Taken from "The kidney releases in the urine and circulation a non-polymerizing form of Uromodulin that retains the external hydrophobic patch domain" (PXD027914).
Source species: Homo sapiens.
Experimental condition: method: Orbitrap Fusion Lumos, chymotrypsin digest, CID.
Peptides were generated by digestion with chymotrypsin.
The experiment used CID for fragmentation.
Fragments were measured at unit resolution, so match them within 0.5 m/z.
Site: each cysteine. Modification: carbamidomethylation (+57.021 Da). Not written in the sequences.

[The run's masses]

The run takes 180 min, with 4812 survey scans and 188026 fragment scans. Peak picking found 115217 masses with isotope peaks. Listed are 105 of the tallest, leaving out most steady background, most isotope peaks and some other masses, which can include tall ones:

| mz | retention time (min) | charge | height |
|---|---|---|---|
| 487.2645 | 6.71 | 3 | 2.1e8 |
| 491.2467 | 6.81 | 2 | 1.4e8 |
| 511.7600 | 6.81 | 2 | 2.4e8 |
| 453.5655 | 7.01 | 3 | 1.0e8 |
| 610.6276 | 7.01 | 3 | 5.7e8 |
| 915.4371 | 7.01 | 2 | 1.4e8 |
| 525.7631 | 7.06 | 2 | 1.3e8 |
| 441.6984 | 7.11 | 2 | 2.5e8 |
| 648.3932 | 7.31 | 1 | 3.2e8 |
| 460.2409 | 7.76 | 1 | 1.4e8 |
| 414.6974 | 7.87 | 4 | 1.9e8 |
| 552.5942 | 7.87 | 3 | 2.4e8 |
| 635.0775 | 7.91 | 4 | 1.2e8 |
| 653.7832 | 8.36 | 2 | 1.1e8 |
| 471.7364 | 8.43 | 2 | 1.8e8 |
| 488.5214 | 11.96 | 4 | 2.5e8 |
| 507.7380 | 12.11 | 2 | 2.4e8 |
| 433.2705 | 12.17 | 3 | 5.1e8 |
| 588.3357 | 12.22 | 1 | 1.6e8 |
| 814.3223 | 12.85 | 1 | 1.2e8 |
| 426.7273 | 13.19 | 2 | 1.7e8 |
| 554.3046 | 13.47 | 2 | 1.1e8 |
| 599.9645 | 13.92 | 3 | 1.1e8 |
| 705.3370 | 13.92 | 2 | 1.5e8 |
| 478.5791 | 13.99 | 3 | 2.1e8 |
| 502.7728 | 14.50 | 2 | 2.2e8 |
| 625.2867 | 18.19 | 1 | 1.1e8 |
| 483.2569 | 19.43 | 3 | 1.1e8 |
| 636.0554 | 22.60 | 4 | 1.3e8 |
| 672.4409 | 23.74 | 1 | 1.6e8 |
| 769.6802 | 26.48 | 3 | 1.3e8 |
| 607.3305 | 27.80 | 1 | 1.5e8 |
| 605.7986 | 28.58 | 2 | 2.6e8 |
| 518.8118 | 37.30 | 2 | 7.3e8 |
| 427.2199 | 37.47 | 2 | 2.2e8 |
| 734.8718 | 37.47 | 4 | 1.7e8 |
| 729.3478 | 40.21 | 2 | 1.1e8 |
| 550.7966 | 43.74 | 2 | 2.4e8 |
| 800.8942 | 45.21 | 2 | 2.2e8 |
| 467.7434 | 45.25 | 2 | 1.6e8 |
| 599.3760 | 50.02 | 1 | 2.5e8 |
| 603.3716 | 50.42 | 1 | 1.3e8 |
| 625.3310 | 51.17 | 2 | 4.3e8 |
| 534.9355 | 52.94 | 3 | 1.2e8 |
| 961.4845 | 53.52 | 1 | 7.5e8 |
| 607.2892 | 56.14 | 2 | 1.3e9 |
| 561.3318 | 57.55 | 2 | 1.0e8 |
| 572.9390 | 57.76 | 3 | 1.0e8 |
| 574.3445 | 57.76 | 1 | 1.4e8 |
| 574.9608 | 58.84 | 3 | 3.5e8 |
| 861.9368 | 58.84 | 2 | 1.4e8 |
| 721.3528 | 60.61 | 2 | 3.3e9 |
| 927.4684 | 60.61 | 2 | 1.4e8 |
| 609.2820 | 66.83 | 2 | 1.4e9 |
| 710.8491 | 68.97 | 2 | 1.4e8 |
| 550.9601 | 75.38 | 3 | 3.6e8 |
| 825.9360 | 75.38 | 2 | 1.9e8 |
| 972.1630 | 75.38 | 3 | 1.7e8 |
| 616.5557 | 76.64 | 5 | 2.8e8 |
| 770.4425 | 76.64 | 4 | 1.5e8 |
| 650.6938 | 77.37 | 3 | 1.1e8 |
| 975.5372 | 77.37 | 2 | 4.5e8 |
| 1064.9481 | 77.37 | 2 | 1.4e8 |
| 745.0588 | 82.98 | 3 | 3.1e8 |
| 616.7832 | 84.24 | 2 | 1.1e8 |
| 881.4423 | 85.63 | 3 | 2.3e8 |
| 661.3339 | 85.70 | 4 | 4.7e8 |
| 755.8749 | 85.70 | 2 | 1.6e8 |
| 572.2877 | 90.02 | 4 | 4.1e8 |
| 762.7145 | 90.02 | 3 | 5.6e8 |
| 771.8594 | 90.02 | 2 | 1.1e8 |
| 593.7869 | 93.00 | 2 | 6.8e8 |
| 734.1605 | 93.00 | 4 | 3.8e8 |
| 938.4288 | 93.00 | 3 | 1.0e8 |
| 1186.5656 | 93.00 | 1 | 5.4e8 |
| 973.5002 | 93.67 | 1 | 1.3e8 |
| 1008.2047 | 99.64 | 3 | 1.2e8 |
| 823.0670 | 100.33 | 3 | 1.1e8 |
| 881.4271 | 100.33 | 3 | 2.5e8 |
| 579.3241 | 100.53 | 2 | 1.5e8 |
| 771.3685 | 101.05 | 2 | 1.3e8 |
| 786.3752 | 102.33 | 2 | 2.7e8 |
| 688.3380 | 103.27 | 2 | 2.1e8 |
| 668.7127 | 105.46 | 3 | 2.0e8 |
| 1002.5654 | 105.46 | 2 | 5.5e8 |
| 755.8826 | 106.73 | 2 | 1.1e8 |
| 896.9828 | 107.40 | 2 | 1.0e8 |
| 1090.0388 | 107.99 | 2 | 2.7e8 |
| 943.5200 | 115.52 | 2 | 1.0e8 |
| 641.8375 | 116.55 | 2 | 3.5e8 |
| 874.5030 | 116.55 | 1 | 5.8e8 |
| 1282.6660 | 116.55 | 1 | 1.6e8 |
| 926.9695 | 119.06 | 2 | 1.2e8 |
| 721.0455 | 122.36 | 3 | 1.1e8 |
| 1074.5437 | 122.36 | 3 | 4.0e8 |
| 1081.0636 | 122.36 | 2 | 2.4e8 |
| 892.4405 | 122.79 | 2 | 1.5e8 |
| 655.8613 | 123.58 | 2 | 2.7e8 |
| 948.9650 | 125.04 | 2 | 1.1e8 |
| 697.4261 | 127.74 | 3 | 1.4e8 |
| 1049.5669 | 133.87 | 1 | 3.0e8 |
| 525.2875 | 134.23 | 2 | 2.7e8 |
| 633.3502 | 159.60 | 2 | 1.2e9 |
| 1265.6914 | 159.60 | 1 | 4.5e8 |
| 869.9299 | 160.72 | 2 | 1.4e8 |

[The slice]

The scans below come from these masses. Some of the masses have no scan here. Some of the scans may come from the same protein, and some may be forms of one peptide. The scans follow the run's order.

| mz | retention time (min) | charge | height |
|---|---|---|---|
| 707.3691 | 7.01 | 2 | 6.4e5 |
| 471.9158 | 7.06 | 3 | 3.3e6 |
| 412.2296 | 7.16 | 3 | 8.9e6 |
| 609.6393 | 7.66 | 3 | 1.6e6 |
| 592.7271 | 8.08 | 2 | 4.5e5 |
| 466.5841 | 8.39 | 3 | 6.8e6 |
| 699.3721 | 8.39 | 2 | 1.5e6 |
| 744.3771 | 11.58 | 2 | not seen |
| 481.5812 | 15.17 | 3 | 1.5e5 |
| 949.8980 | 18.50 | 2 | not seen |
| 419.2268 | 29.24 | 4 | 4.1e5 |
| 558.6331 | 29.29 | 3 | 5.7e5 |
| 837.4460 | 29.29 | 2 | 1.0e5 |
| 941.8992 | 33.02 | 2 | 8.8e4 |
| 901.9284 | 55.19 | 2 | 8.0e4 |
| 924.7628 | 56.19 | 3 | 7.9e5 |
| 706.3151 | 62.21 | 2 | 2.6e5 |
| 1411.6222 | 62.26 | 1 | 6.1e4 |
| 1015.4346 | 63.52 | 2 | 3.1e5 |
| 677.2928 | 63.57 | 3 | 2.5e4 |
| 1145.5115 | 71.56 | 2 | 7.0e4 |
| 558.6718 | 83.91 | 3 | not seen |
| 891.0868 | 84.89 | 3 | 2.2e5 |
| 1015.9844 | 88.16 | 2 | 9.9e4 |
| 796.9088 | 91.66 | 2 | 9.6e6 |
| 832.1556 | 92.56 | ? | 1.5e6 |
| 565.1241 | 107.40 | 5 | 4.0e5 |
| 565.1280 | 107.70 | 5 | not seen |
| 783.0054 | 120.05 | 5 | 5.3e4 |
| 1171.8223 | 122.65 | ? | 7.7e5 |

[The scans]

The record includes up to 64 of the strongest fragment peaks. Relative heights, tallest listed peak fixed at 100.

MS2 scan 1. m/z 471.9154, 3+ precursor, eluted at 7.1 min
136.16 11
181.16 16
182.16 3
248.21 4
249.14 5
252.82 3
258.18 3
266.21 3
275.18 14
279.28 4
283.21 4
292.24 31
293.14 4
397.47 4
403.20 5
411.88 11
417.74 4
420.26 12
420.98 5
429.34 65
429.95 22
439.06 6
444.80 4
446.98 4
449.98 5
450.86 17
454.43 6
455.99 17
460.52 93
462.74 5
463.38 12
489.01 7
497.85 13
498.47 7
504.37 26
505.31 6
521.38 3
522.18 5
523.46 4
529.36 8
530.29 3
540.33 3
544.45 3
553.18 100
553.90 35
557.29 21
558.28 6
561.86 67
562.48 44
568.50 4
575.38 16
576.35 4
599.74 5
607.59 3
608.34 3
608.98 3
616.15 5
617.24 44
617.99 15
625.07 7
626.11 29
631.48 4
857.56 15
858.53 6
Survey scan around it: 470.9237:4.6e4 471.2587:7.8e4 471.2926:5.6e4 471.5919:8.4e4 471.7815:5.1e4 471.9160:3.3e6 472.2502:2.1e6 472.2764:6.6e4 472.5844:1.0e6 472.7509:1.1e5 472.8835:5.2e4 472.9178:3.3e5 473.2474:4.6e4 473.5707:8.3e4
First choice: YQQHPGKAPKLM(ox), 0.99
Ions assigned: y4 (504.37); y5 (575.38); y8 (857.56); y8 2+ (429.34); y9 2+ (497.85); y10 2+ (561.86); y11 2+ (626.11); b2 (292.24); b4 (557.29); b8 2+ (455.99); b10 2+ (568.50); b11 2+ (625.07); b2-NH3 (275.18); b3-NH3 (403.20); b4-NH3 (540.33); a4 (529.36); b3 or b7 2+ (420.26); immonium Y (136.16); y4 M+1 (505.31); b4 M+1 (558.28); y5 M+1 (576.35); y8 M+1 (858.53)

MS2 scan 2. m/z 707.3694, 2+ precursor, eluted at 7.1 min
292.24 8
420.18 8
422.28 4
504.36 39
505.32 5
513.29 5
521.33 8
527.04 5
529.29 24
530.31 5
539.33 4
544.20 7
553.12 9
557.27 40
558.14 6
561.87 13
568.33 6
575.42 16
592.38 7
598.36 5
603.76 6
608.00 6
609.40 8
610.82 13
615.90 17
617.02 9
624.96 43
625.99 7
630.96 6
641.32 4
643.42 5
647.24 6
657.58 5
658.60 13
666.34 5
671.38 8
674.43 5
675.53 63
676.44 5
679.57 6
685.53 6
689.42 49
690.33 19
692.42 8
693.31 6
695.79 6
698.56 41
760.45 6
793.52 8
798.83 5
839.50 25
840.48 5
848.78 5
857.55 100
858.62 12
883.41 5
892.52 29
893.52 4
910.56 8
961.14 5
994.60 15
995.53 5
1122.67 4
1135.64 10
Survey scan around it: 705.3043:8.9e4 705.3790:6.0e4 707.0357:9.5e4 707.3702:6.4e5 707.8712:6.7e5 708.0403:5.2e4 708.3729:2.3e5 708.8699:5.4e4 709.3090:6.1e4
The same neutral mass as scan 1, at another charge and at about the same time. The peaks in common include scan 1's b2, b4, b11 2+, y4, y5, y8 and y10 2+.
First choice: YQQHPGKAPKLM(ox), 0.99
Ions assigned: y4 (504.36); y5 (575.42); y7 (760.45); y8 (857.55); y9 (994.60); y10 (1122.67); y10 2+ (561.87); b2 (292.24); b3 (420.18); b4 (557.27); b7 (839.50); b8 (910.56); b10 (1135.64); b11 2+ (624.96); b4-H2O (539.33); b8-H2O (892.52); a4 (529.29); p-H2O 2+ (698.56); y4 M+1 (505.32); b4 M+1 (558.14); y8 M+1 (858.62); y9 M+1 (995.53)

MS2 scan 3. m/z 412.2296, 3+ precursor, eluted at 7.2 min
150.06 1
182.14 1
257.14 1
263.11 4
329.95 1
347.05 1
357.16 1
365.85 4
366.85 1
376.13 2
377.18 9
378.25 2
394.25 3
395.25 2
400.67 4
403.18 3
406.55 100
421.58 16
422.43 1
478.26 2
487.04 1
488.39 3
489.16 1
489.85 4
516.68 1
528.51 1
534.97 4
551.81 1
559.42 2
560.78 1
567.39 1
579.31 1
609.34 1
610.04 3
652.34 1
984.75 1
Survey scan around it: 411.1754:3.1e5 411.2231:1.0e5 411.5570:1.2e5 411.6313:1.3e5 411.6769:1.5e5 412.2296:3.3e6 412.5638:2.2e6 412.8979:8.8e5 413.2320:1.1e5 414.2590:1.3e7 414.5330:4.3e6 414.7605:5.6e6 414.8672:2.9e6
First choice: QQHPGKAPKLM, 0.99
Ions assigned: y2 (263.11); y4 (488.39); y5 (559.42); y8 2+ (421.58); y9 2+ (489.85); b3 (394.25); b3-NH3 (377.18); p-H2O 3+ (406.55); b3-NH3 M+1 (378.25)

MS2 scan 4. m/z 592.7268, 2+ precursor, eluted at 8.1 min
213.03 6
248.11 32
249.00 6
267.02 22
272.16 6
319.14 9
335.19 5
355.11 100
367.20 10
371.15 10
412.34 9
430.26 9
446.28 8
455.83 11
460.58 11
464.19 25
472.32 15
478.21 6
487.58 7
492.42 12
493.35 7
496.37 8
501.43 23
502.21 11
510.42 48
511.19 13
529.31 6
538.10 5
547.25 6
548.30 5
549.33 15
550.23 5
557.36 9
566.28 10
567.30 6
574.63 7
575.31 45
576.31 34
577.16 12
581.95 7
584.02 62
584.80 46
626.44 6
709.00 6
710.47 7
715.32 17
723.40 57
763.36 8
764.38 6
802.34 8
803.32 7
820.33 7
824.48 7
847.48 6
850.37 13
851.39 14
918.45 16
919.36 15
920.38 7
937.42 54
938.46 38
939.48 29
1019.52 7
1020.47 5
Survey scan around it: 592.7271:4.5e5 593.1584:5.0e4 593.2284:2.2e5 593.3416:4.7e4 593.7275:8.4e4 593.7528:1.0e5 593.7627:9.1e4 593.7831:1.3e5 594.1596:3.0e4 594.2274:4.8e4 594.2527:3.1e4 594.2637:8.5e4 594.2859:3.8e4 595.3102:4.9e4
First choice: SCSSCQHATF, 0.99
Ions assigned: y2 (267.02); y6 (763.36); y7 (850.37); y8 (937.42); y9 2+ (549.33); b2 (248.11); b3 (335.19); b8 (918.45); b9 (1019.52); b9 2+ (510.42); p-H2O 2+ (584.02); y8 M+1 (938.46); b9 M+1 (1020.47)

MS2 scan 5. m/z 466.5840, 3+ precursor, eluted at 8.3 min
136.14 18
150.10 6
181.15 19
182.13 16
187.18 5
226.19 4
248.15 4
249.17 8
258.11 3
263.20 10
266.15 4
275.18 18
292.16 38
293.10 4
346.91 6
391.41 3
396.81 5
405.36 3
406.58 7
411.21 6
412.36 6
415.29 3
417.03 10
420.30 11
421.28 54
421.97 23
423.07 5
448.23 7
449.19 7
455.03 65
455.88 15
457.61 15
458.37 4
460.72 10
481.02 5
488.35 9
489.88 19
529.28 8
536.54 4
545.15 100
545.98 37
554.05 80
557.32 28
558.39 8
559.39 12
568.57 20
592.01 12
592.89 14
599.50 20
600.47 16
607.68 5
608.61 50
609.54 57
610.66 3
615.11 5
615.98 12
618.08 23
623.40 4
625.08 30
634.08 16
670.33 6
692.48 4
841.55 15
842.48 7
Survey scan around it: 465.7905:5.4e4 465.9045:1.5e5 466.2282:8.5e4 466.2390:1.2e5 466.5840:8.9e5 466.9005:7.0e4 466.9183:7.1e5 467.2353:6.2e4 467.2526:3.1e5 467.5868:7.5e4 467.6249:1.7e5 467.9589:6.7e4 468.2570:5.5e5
Compared with scan 2, this peptide measures about 15.99 Da lighter. The peaks in common include that scan's b2, b4 and b11 2+. Moved by the same mass, divided by the ion's charge: that scan's y4 to 488.35, y5 to 559.39, y8 to 841.55, y10 2+ to 554.05.
First choice: YQQHPGKAPKLM, 0.99
Ions assigned: y1 (150.10); y2 (263.20); y3 (391.41); y4 (488.35); y5 (559.39); y8 (841.55); y8 2+ (421.28); y9 2+ (489.88); y10 2+ (554.05); y11 2+ (618.08); b2 (292.16); b4 (557.32); b10 2+ (568.57); b11 2+ (625.08); b11 3+ (417.03); b2-NH3 (275.18); b11-H2O 2+ (615.98); b3 or b7 2+ (420.30); p-H2O 3+ (460.72); immonium Y (136.14); b4 M+1 (558.39); y8 M+1 (842.48)

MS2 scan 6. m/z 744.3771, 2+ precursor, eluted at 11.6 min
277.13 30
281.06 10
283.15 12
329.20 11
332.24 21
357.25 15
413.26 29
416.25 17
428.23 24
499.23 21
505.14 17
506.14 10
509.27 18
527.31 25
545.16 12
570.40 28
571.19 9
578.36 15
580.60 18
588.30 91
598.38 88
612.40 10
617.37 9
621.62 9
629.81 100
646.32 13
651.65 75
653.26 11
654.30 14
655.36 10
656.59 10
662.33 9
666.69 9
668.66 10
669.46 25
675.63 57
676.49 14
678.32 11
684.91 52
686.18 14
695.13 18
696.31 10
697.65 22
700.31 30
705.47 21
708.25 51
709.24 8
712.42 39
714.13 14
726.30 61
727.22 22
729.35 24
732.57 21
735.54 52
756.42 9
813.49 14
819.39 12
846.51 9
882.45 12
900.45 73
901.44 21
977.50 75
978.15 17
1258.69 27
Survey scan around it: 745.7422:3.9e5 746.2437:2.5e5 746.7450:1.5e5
First choice: TQPRSVSGSPGQSVT, 0.99
Ions assigned: y6 (588.30); y7 (675.63); y8 (732.57); y9 (819.39); y13 (1258.69); y13 2+ (629.81); b5 (570.40); b6 (669.46); b7 (756.42); b8 (813.49); b9 (900.45); y4-H2O (416.25); b9-H2O (882.45); b14 2+ or y14-H2O 2+ (684.91); p-H2O 2+ (735.54); y7 M+1 (676.49); b9 M+1 (901.44)

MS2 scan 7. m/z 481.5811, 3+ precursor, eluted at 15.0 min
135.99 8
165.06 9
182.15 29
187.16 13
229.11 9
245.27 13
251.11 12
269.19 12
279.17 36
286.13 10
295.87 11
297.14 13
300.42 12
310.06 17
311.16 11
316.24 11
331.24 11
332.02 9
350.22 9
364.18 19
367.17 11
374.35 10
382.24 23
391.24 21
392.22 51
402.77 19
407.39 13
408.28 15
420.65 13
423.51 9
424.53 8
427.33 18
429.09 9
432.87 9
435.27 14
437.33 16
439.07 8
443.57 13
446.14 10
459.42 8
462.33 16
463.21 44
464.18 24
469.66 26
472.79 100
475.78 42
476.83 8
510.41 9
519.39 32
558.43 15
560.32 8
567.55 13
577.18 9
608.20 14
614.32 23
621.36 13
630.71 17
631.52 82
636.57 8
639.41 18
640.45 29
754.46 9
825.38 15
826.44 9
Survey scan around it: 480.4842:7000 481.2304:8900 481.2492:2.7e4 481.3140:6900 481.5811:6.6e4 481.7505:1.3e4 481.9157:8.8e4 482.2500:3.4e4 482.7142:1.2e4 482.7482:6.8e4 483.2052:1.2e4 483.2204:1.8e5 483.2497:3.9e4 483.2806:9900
First choice: RSFKVADEAEKY, 0.99
Ions assigned: y1 (182.15); y4 (510.41); y5 (639.41); y6 (754.46); y7 (825.38); y8 2+ (463.21); b3 (391.24); b4 (519.39); b7 2+ (402.77); b10 2+ (567.55); b11 2+ (631.52); y5-H2O (621.36); p-H2O 3+ (475.78); y7 M+1 (826.44)

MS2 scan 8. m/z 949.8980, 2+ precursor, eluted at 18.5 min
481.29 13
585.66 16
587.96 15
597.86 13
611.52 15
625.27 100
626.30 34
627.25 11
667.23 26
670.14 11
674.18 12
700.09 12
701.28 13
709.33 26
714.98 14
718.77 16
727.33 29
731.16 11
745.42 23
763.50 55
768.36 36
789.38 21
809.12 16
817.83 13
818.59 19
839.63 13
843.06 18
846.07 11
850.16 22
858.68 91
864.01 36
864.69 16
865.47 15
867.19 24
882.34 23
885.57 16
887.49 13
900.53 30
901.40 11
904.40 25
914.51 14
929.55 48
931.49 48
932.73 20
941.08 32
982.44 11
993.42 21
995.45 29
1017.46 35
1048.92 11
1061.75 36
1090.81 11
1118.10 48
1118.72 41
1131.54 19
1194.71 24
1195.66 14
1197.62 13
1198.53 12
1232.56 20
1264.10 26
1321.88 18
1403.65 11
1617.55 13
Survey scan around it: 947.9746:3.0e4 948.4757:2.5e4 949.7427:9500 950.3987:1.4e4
First choice: STKDQDNDLNTGNCAVM(ox), 0.99
Ions assigned: y6 (667.23); y7 (768.36); y8 (882.34); y9 (995.45); b7 (789.38); b8 (904.40); b9 (1017.46); b10 (1131.54); b11 (1232.56); b13 (1403.65); b15 2+ (817.83); p-H2O 2+ (941.08)

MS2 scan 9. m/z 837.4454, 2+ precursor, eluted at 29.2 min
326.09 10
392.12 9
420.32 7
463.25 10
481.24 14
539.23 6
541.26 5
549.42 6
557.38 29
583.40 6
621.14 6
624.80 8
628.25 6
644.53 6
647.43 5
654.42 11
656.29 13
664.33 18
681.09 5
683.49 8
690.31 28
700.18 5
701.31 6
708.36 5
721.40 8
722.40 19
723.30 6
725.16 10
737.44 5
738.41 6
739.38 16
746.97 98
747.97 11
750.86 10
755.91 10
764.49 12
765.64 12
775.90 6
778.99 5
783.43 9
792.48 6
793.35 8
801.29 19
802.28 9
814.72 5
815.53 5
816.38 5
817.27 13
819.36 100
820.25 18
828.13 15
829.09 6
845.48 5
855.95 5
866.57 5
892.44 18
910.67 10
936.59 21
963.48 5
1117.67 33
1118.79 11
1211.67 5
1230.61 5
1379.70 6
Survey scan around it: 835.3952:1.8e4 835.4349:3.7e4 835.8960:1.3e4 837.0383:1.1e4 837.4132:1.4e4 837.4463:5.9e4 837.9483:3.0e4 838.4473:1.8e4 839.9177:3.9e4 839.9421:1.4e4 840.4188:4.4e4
Relative to scan 5, this peptide measures about 276.15 Da heavier. Recurring here: that scan's b4. Shifted by that mass, divided by the ion's charge: scan 5's y4 to 764.49 (y6 here), y8 to 1117.67 (y10 here), y9 2+ to 628.25 (y11 2+ here), y11 2+ to 755.91 (y13 2+ here).
First choice: YQQHPGKAPKLMIY, 0.99
Ions assigned: y6 (764.49); y8 (963.48); y10 (1117.67); y11 2+ (628.25); y13 2+ (755.91); b3 (420.32); b4 (557.38); b5 (654.42); b8 (910.67); b12 (1379.70); b13 2+ (746.97); b8-H2O (892.44); a3 (392.12); a6 (683.49); y10 M+1 (1118.79)

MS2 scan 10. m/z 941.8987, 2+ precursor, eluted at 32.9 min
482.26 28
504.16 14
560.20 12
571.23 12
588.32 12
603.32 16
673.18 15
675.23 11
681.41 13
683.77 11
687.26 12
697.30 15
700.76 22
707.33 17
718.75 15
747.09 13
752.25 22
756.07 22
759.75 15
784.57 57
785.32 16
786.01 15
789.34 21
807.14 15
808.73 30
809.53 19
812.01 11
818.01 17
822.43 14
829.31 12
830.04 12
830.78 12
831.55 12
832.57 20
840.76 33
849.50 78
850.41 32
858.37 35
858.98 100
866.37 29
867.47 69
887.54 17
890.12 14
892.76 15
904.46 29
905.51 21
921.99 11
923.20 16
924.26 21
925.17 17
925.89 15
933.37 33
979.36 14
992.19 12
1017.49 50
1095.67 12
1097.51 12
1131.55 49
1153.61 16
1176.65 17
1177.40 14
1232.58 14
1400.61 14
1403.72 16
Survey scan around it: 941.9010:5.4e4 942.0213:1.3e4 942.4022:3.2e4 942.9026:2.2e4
Against scan 8, the neutral mass is about 16.00 Da lighter. The peaks in common include scan 8's b7, b8, b9, b10, b11 and b13. Shifted by that mass: scan 8's y7 to 752.25, y8 to 866.37, y9 to 979.36.
First choice: STKDQDNDLNTGNCAVM, 0.99
Ions assigned: y7 (752.25); y8 (866.37); y9 (979.36); b5 (560.20); b6 (675.23); b7 (789.34); b8 (904.46); b9 (1017.49); b10 (1131.55); b11 (1232.58); b13 (1403.72); b16 2+ (867.47); b8 M+1 (905.51)

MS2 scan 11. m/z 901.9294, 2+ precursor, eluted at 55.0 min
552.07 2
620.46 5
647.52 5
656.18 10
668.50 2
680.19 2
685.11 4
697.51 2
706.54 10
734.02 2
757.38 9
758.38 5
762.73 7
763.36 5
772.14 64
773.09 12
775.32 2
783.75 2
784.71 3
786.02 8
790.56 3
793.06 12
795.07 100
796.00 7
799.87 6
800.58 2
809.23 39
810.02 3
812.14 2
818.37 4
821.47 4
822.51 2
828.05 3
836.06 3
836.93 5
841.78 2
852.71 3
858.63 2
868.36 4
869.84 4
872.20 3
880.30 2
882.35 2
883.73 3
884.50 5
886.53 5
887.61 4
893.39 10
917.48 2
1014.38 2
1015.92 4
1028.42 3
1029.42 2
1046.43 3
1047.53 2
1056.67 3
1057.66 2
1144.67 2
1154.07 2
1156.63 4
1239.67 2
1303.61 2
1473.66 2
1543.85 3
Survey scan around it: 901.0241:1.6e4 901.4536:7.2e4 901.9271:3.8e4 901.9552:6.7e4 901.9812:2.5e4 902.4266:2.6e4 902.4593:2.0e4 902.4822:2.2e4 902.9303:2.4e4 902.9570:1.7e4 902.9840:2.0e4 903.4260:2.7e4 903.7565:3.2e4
First choice: VSPTDCSAVEPEAEKAL, 0.99
Ions assigned: y7 (757.38); y8 (886.53); y10 (1056.67); y12 (1303.61); y15 2+ (809.23); b8 (818.37); b9 (917.48); b10 (1046.43); y8-H2O (868.36); b10-H2O (1028.42); y7 M+1 (758.38); b10-H2O M+1 (1029.42); b10 M+1 (1047.53); y10 M+1 (1057.66)

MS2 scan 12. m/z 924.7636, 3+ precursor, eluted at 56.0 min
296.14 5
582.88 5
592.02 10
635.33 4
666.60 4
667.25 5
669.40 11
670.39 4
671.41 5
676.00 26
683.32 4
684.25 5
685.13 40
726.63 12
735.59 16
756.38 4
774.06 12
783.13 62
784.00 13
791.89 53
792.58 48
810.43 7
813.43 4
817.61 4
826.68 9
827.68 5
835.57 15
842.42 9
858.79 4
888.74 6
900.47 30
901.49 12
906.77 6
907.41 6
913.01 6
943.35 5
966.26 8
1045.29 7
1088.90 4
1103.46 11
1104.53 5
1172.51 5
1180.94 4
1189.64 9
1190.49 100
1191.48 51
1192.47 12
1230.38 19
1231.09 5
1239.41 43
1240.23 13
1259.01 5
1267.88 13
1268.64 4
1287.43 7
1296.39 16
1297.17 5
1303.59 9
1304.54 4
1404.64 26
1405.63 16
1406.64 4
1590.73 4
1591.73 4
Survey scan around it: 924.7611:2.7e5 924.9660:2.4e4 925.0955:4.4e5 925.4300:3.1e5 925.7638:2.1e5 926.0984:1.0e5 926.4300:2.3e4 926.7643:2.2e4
Against scan 6, this peptide measures about 1284.53 Da heavier. Shared peaks include that scan's b6, b7, b8 and b9.
First choice: TQPRSVSGSPGQSVTISCTGTSSDVGGY, 0.99
Ions assigned: y3 (296.14); y7 (684.25); y9 (842.42); y10 (943.35); y11 (1103.46); y12 (1190.49); y13 (1303.59); y14 (1404.64); y16 (1590.73); b6 (669.40); b7 (756.38); b8 (813.43); b9 (900.47); b12 2+ (592.02); b13 2+ (635.33); b14 2+ (685.13); b15 2+ (735.59); b16 2+ (791.89); b17 2+ (835.57); b19 2+ (966.26); b21 2+ (1045.29); b24 2+ (1189.64); b25 2+ (1239.41); b26 2+ (1267.88); b27 2+ (1296.39); y12-H2O (1172.51); b14-H2O 2+ (676.00); b15-H2O 2+ (726.63); b16-H2O 2+ (783.13); b17-H2O 2+ (826.68); b25-H2O 2+ (1230.38); b6 M+1 (670.39); b9 M+1 (901.49); y11 M+1 (1104.53); y12 M+1 (1191.48); y13 M+1 (1304.54); y14 M+1 (1405.63); y16 M+1 (1591.73)

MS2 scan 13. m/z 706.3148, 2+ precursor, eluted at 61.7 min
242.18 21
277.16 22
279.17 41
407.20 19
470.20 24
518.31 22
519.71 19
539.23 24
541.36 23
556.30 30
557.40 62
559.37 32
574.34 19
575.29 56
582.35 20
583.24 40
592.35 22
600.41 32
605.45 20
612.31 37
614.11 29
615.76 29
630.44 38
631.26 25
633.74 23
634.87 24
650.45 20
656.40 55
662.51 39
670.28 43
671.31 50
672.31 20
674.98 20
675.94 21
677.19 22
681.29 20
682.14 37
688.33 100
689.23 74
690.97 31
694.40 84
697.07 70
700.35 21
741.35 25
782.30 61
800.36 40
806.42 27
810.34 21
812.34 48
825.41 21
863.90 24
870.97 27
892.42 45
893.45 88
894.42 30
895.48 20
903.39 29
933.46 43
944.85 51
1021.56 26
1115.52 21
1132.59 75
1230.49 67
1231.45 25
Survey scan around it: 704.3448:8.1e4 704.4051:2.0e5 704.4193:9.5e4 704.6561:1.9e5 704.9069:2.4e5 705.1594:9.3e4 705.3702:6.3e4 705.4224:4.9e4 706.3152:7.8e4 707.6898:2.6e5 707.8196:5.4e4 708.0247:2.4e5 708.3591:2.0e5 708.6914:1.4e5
First choice: TISGLQAEDEADY, 0.90
Ions assigned: y5 (612.31); y6 (741.35); y7 (812.34); b6 (600.41); b7 (671.31); b8 (800.36); b11 (1115.52); b12 (1230.49); b6-H2O (582.35); p-H2O 2+ (697.07); b7 M+1 (672.31); b12 M+1 (1231.45)

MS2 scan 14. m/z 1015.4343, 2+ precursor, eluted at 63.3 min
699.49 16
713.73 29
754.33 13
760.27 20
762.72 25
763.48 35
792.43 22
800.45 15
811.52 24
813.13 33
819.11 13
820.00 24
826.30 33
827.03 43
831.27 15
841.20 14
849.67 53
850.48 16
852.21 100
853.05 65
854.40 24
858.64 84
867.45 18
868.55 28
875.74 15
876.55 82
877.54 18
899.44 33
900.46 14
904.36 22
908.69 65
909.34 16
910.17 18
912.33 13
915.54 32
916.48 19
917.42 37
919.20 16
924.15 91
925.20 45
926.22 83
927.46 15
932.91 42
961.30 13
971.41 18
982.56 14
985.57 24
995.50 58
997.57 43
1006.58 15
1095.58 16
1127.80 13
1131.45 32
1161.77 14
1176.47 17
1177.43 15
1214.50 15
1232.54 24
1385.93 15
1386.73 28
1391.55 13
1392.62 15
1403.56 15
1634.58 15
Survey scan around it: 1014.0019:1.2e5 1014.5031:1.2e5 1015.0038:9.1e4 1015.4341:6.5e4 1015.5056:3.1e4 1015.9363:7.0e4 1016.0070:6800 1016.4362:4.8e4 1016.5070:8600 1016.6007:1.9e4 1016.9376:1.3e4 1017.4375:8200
Compared with scan 10, the neutral mass is about 147.07 Da heavier. Shared peaks include scan 10's b8, b10, b11 and b13. Moved by the same mass: scan 10's y7 to 899.44 (y8 here).
First choice: STKDQDNDLNTGNCAVMF, 0.90
Ions assigned: y8 (899.44); b8 (904.36); b10 (1131.45); b11 (1232.54); b13 (1403.56); b15 (1634.58); b17 2+ (932.91); b11-H2O (1214.50); p-H2O 2+ (1006.58); y8 M+1 (900.46)

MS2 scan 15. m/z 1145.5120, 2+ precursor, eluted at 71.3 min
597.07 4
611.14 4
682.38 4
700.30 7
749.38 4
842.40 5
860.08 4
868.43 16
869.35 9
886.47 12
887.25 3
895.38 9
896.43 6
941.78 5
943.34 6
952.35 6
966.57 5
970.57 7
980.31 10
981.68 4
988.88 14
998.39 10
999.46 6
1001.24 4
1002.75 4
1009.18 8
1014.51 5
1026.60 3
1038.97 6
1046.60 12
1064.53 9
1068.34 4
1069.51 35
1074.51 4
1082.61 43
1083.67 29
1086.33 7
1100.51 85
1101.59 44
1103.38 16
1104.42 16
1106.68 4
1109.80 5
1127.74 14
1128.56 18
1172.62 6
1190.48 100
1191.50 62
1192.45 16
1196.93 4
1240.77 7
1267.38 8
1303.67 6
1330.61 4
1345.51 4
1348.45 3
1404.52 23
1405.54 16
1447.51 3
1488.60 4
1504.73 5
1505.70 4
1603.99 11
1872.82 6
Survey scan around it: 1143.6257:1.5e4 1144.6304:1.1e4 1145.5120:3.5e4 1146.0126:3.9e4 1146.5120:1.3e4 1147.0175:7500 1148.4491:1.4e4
Against scan 12, the neutral mass is about 482.26 Da lighter. Recurring here: scan 12's y9, y10, y11, y12 and y14.
First choice: SVSGSPGQSVTISCTGTSSDVGGY, 0.90
Ions assigned: y6 (597.07); y9 (842.40); y10 (943.34); y11 (1103.38); y12 (1190.48); y14 (1404.52); y19 (1872.82); b8 (700.30); b10 (886.47); b12 (1100.51); y11-NH3 (1086.33); b8-H2O (682.38); b10-H2O (868.43); b12-H2O (1082.61); b14-NH3 (1330.61); b16-NH3 (1488.60); b12-H2O M+1 (1083.67); b12 M+1 (1101.59); y12 M+1 (1191.50); y14 M+1 (1405.54)

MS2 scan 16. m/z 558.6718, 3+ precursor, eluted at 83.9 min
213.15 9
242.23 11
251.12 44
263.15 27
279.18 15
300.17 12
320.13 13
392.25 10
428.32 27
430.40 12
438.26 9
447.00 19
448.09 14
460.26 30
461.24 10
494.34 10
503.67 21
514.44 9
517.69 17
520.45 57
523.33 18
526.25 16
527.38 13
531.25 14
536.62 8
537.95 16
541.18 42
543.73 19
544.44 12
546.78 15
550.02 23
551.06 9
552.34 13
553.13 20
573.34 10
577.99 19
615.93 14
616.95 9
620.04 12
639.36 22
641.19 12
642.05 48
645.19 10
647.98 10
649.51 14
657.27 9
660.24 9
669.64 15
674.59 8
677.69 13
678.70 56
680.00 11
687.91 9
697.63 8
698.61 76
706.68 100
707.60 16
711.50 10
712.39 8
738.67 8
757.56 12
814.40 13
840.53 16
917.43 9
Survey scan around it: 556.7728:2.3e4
First choice: DYIKIKVGPKVLGPF, 0.99
Ions assigned: y2 (263.15); y3 (320.13); y7 (757.56); y8 (814.40); y11 2+ (577.99); y12 2+ (642.05); y13 2+ (698.61); b2 (279.18); b3 (392.25); b13 2+ (706.68); b13-H2O 2+ (697.63); a2 (251.12); b4 or y14 3+ (520.45)

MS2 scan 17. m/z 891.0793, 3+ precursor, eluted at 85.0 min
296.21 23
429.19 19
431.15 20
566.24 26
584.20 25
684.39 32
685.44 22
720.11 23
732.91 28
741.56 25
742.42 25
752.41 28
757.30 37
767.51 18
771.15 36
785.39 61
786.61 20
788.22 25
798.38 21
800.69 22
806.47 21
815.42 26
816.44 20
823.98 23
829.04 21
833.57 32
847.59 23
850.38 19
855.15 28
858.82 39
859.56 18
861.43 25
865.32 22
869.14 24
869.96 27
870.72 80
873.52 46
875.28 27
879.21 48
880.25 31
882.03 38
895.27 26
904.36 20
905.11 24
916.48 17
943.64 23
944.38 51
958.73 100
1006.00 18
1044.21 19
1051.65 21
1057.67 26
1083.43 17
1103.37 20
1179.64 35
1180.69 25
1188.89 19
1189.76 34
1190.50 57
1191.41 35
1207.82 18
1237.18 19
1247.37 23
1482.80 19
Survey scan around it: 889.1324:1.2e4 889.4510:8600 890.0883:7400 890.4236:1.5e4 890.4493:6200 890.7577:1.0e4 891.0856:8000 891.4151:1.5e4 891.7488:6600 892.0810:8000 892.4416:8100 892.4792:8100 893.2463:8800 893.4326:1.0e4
Compared with scan 12, the neutral mass is about 101.05 Da lighter. The peaks in common include that scan's y3, y7, y10, y11 and y12. Moved by the same mass, divided by the ion's charge: that scan's b16 2+ to 741.56 (b15 2+ here), b25 2+ to 1188.89 (b24 2+ here).
First choice: QPRSVSGSPGQSVTISCTGTSSDVGGY, 0.60
Ions assigned: y3 (296.21); y7 (684.39); y8 (785.39); y10 (943.64); y11 (1103.37); y12 (1190.50); b15 2+ (741.56); b17 2+ (865.32); b19 2+ (944.38); b24 2+ (1188.89); b24-H2O 2+ (1179.64); y12 M+1 (1191.41)

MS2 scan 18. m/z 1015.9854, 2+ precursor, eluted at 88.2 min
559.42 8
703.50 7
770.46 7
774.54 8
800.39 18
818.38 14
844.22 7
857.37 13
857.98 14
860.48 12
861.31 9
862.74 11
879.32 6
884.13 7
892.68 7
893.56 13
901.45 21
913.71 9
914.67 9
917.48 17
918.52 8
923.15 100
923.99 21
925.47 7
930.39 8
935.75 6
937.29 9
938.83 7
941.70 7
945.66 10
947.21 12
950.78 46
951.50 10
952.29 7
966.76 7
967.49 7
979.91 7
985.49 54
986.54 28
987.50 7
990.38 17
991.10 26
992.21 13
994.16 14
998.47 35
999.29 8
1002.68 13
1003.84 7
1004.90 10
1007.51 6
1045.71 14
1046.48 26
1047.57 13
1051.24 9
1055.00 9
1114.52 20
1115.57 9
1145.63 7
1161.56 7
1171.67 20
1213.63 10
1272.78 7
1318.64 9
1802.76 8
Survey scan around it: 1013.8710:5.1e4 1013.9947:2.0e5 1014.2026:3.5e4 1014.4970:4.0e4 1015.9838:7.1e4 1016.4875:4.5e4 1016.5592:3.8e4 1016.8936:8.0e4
Relative to scan 11, the neutral mass is about 228.11 Da heavier. Shared peaks include scan 11's b8, b9 and b10. Moved by the same mass, divided by the ion's charge: scan 11's y7 to 985.49 (y9 here), y8 to 1114.52 (y10 here), y15 2+ to 923.15 (y17 2+ here).
First choice: VSPTDCSAVEPEAEKALDL, 0.99
Ions assigned: y5 (559.42); y9 (985.49); y10 (1114.52); y11 (1213.63); y17 2+ (923.15); y18 2+ (966.76); b8 (818.38); b9 (917.48); b10 (1046.48); b18 2+ (950.78); y9-H2O (967.49); b8-H2O (800.39); b9 M+1 (918.52); y9 M+1 (986.54); b10 M+1 (1047.57); y10 M+1 (1115.57)

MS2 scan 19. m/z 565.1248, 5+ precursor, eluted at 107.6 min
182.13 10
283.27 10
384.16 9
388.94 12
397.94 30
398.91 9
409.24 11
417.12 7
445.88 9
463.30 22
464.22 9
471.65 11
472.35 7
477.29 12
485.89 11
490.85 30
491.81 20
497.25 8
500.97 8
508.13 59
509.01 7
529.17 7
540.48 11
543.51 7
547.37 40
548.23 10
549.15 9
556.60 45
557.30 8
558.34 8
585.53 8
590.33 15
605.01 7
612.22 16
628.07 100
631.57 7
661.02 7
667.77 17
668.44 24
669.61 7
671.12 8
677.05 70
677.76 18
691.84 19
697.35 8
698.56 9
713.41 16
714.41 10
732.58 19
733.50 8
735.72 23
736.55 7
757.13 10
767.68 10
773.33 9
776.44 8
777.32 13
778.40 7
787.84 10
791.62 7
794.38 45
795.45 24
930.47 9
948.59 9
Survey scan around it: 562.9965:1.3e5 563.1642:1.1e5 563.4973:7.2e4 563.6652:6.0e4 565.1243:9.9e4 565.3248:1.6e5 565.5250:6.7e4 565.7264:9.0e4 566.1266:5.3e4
First choice: RLPPLRKGEVLPLPEANFPSFPLPH, 0.90
Ions assigned: y4 (463.30); y6 (697.35); y7 (794.38); y7 2+ (397.94); y12 2+ (677.05); b13 2+ (735.72); b13 3+ (490.85); b17 3+ (628.07); y7-H2O (776.44); y7 M+1 (795.45)

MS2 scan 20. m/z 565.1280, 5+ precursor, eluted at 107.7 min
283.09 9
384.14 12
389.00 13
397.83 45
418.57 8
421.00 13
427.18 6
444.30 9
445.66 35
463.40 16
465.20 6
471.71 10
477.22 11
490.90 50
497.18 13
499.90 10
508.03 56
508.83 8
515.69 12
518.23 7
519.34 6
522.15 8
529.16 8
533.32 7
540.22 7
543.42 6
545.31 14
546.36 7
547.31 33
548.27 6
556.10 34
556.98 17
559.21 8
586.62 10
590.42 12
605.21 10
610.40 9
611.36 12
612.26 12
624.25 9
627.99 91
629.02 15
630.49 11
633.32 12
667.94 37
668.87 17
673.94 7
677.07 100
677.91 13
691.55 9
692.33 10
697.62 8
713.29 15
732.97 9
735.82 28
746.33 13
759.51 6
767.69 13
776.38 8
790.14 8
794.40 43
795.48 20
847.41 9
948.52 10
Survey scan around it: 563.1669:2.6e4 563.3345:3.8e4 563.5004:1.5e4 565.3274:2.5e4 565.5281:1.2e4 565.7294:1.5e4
Same precursor as scan 19 and at about the same time. Recurring here: that scan's b13 2+, b13 3+, b17 3+, y4, y7, y7 2+ and y12 2+.
First choice: RLPPLRKGEVLPLPEANFPSFPLPH, 0.90
Ions assigned: y4 (463.40); y5 (610.40); y7 (794.40); y7 2+ (397.83); y12 2+ (677.07); b11 2+ (630.49); b13 2+ (735.82); b13 3+ (490.90); b17 3+ (627.99); y7-H2O (776.38); y7 M+1 (795.48)

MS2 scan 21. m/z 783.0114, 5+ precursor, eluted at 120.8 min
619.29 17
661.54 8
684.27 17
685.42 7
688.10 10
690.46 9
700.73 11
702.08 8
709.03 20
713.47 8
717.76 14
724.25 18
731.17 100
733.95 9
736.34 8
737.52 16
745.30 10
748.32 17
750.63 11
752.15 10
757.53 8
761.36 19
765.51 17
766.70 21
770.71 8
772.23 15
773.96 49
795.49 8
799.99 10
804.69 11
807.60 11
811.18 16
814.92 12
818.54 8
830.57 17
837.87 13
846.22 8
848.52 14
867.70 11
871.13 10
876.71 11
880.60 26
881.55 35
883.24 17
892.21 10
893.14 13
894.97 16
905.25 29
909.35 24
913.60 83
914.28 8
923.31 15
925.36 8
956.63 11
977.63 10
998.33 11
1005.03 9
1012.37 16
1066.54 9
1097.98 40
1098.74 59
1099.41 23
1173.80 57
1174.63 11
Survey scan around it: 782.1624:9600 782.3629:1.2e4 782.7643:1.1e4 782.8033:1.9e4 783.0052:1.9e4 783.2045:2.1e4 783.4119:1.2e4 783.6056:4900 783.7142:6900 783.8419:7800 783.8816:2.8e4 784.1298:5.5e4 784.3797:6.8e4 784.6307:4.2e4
First choice: unknown

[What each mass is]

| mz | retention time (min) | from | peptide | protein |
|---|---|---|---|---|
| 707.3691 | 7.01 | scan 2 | YQQHPGKAPKLM(ox) | IGLV2-11 (or a close relative) |
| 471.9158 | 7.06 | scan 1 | YQQHPGKAPKLM(ox) | IGLV2-11 (or a close relative) |
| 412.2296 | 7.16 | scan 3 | QQHPGKAPKLM | IGLV2-11 (or a close relative) |
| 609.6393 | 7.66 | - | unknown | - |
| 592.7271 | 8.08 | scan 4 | SCSSCQHATF | HRG |
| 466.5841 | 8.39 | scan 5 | YQQHPGKAPKLM | IGLV2-11 (or a close relative) |
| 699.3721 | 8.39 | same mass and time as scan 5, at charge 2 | YQQHPGKAPKLM | IGLV2-11 (or a close relative) |
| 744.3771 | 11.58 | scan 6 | TQPRSVSGSPGQSVT | IGLV2-11 |
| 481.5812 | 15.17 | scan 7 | RSFKVADEAEKY | FCN2 |
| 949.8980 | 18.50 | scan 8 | STKDQDNDLNTGNCAVM(ox) | FCN2 |
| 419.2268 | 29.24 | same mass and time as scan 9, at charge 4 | YQQHPGKAPKLMIY | IGLV2-11 (or a close relative) |
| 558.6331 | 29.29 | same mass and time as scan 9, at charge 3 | YQQHPGKAPKLMIY | IGLV2-11 (or a close relative) |
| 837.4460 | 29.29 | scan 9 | YQQHPGKAPKLMIY | IGLV2-11 (or a close relative) |
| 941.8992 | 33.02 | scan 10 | STKDQDNDLNTGNCAVM | FCN2 |
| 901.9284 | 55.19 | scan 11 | VSPTDCSAVEPEAEKAL | HRG |
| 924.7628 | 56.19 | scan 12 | TQPRSVSGSPGQSVTISCTGTSSDVGGY | IGLV2-11 |
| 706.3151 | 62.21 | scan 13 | TISGLQAEDEADY | IGLV2-11 (or a close relative) |
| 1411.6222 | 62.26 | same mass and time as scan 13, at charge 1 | TISGLQAEDEADY | IGLV2-11 (or a close relative) |
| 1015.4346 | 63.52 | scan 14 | STKDQDNDLNTGNCAVMF | FCN2 |
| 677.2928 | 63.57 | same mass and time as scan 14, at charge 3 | STKDQDNDLNTGNCAVMF | FCN2 |
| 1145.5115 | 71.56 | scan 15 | SVSGSPGQSVTISCTGTSSDVGGY | IGLV2-11 |
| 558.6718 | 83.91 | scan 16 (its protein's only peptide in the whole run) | DYIKIKVGPKVLGPF | MASP1 (rests on one peptide) |
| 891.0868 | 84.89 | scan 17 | QPRSVSGSPGQSVTISCTGTSSDVGGY (uncertain) | IGLV2-11, if the peptide is right |
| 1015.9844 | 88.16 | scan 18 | VSPTDCSAVEPEAEKALDL | HRG |
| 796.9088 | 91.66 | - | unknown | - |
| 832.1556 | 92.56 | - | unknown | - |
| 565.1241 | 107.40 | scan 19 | RLPPLRKGEVLPLPEANFPSFPLPH | HRG |
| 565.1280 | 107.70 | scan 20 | RLPPLRKGEVLPLPEANFPSFPLPH | HRG |
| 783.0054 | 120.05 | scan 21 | unknown | - |
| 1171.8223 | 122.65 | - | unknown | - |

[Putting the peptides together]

- Scans 1, 2, 3, 5, 6, 9, 12, 13 and 15: 7 peptides of Immunoglobulin lambda variable 2-11 (IGLV2-11, P01706). These scans cover residues 24-51, 57-70 and 95-107 of its 119 residues. 4 of the peptides could also come from a close relative. Scan 17 may belong here too.
- Scans 4, 11, 18, 19 and 20: 4 peptides of Histidine-rich glycoprotein (HRG, P04196). These scans cover residues 19-37, 323-332 and 460-484 of its 525 residues.
- Scans 7, 8, 10 and 14: 3 peptides of Ficolin-2 (FCN2, Q15485). These scans cover residues 208-219 and 244-261 of its 313 residues.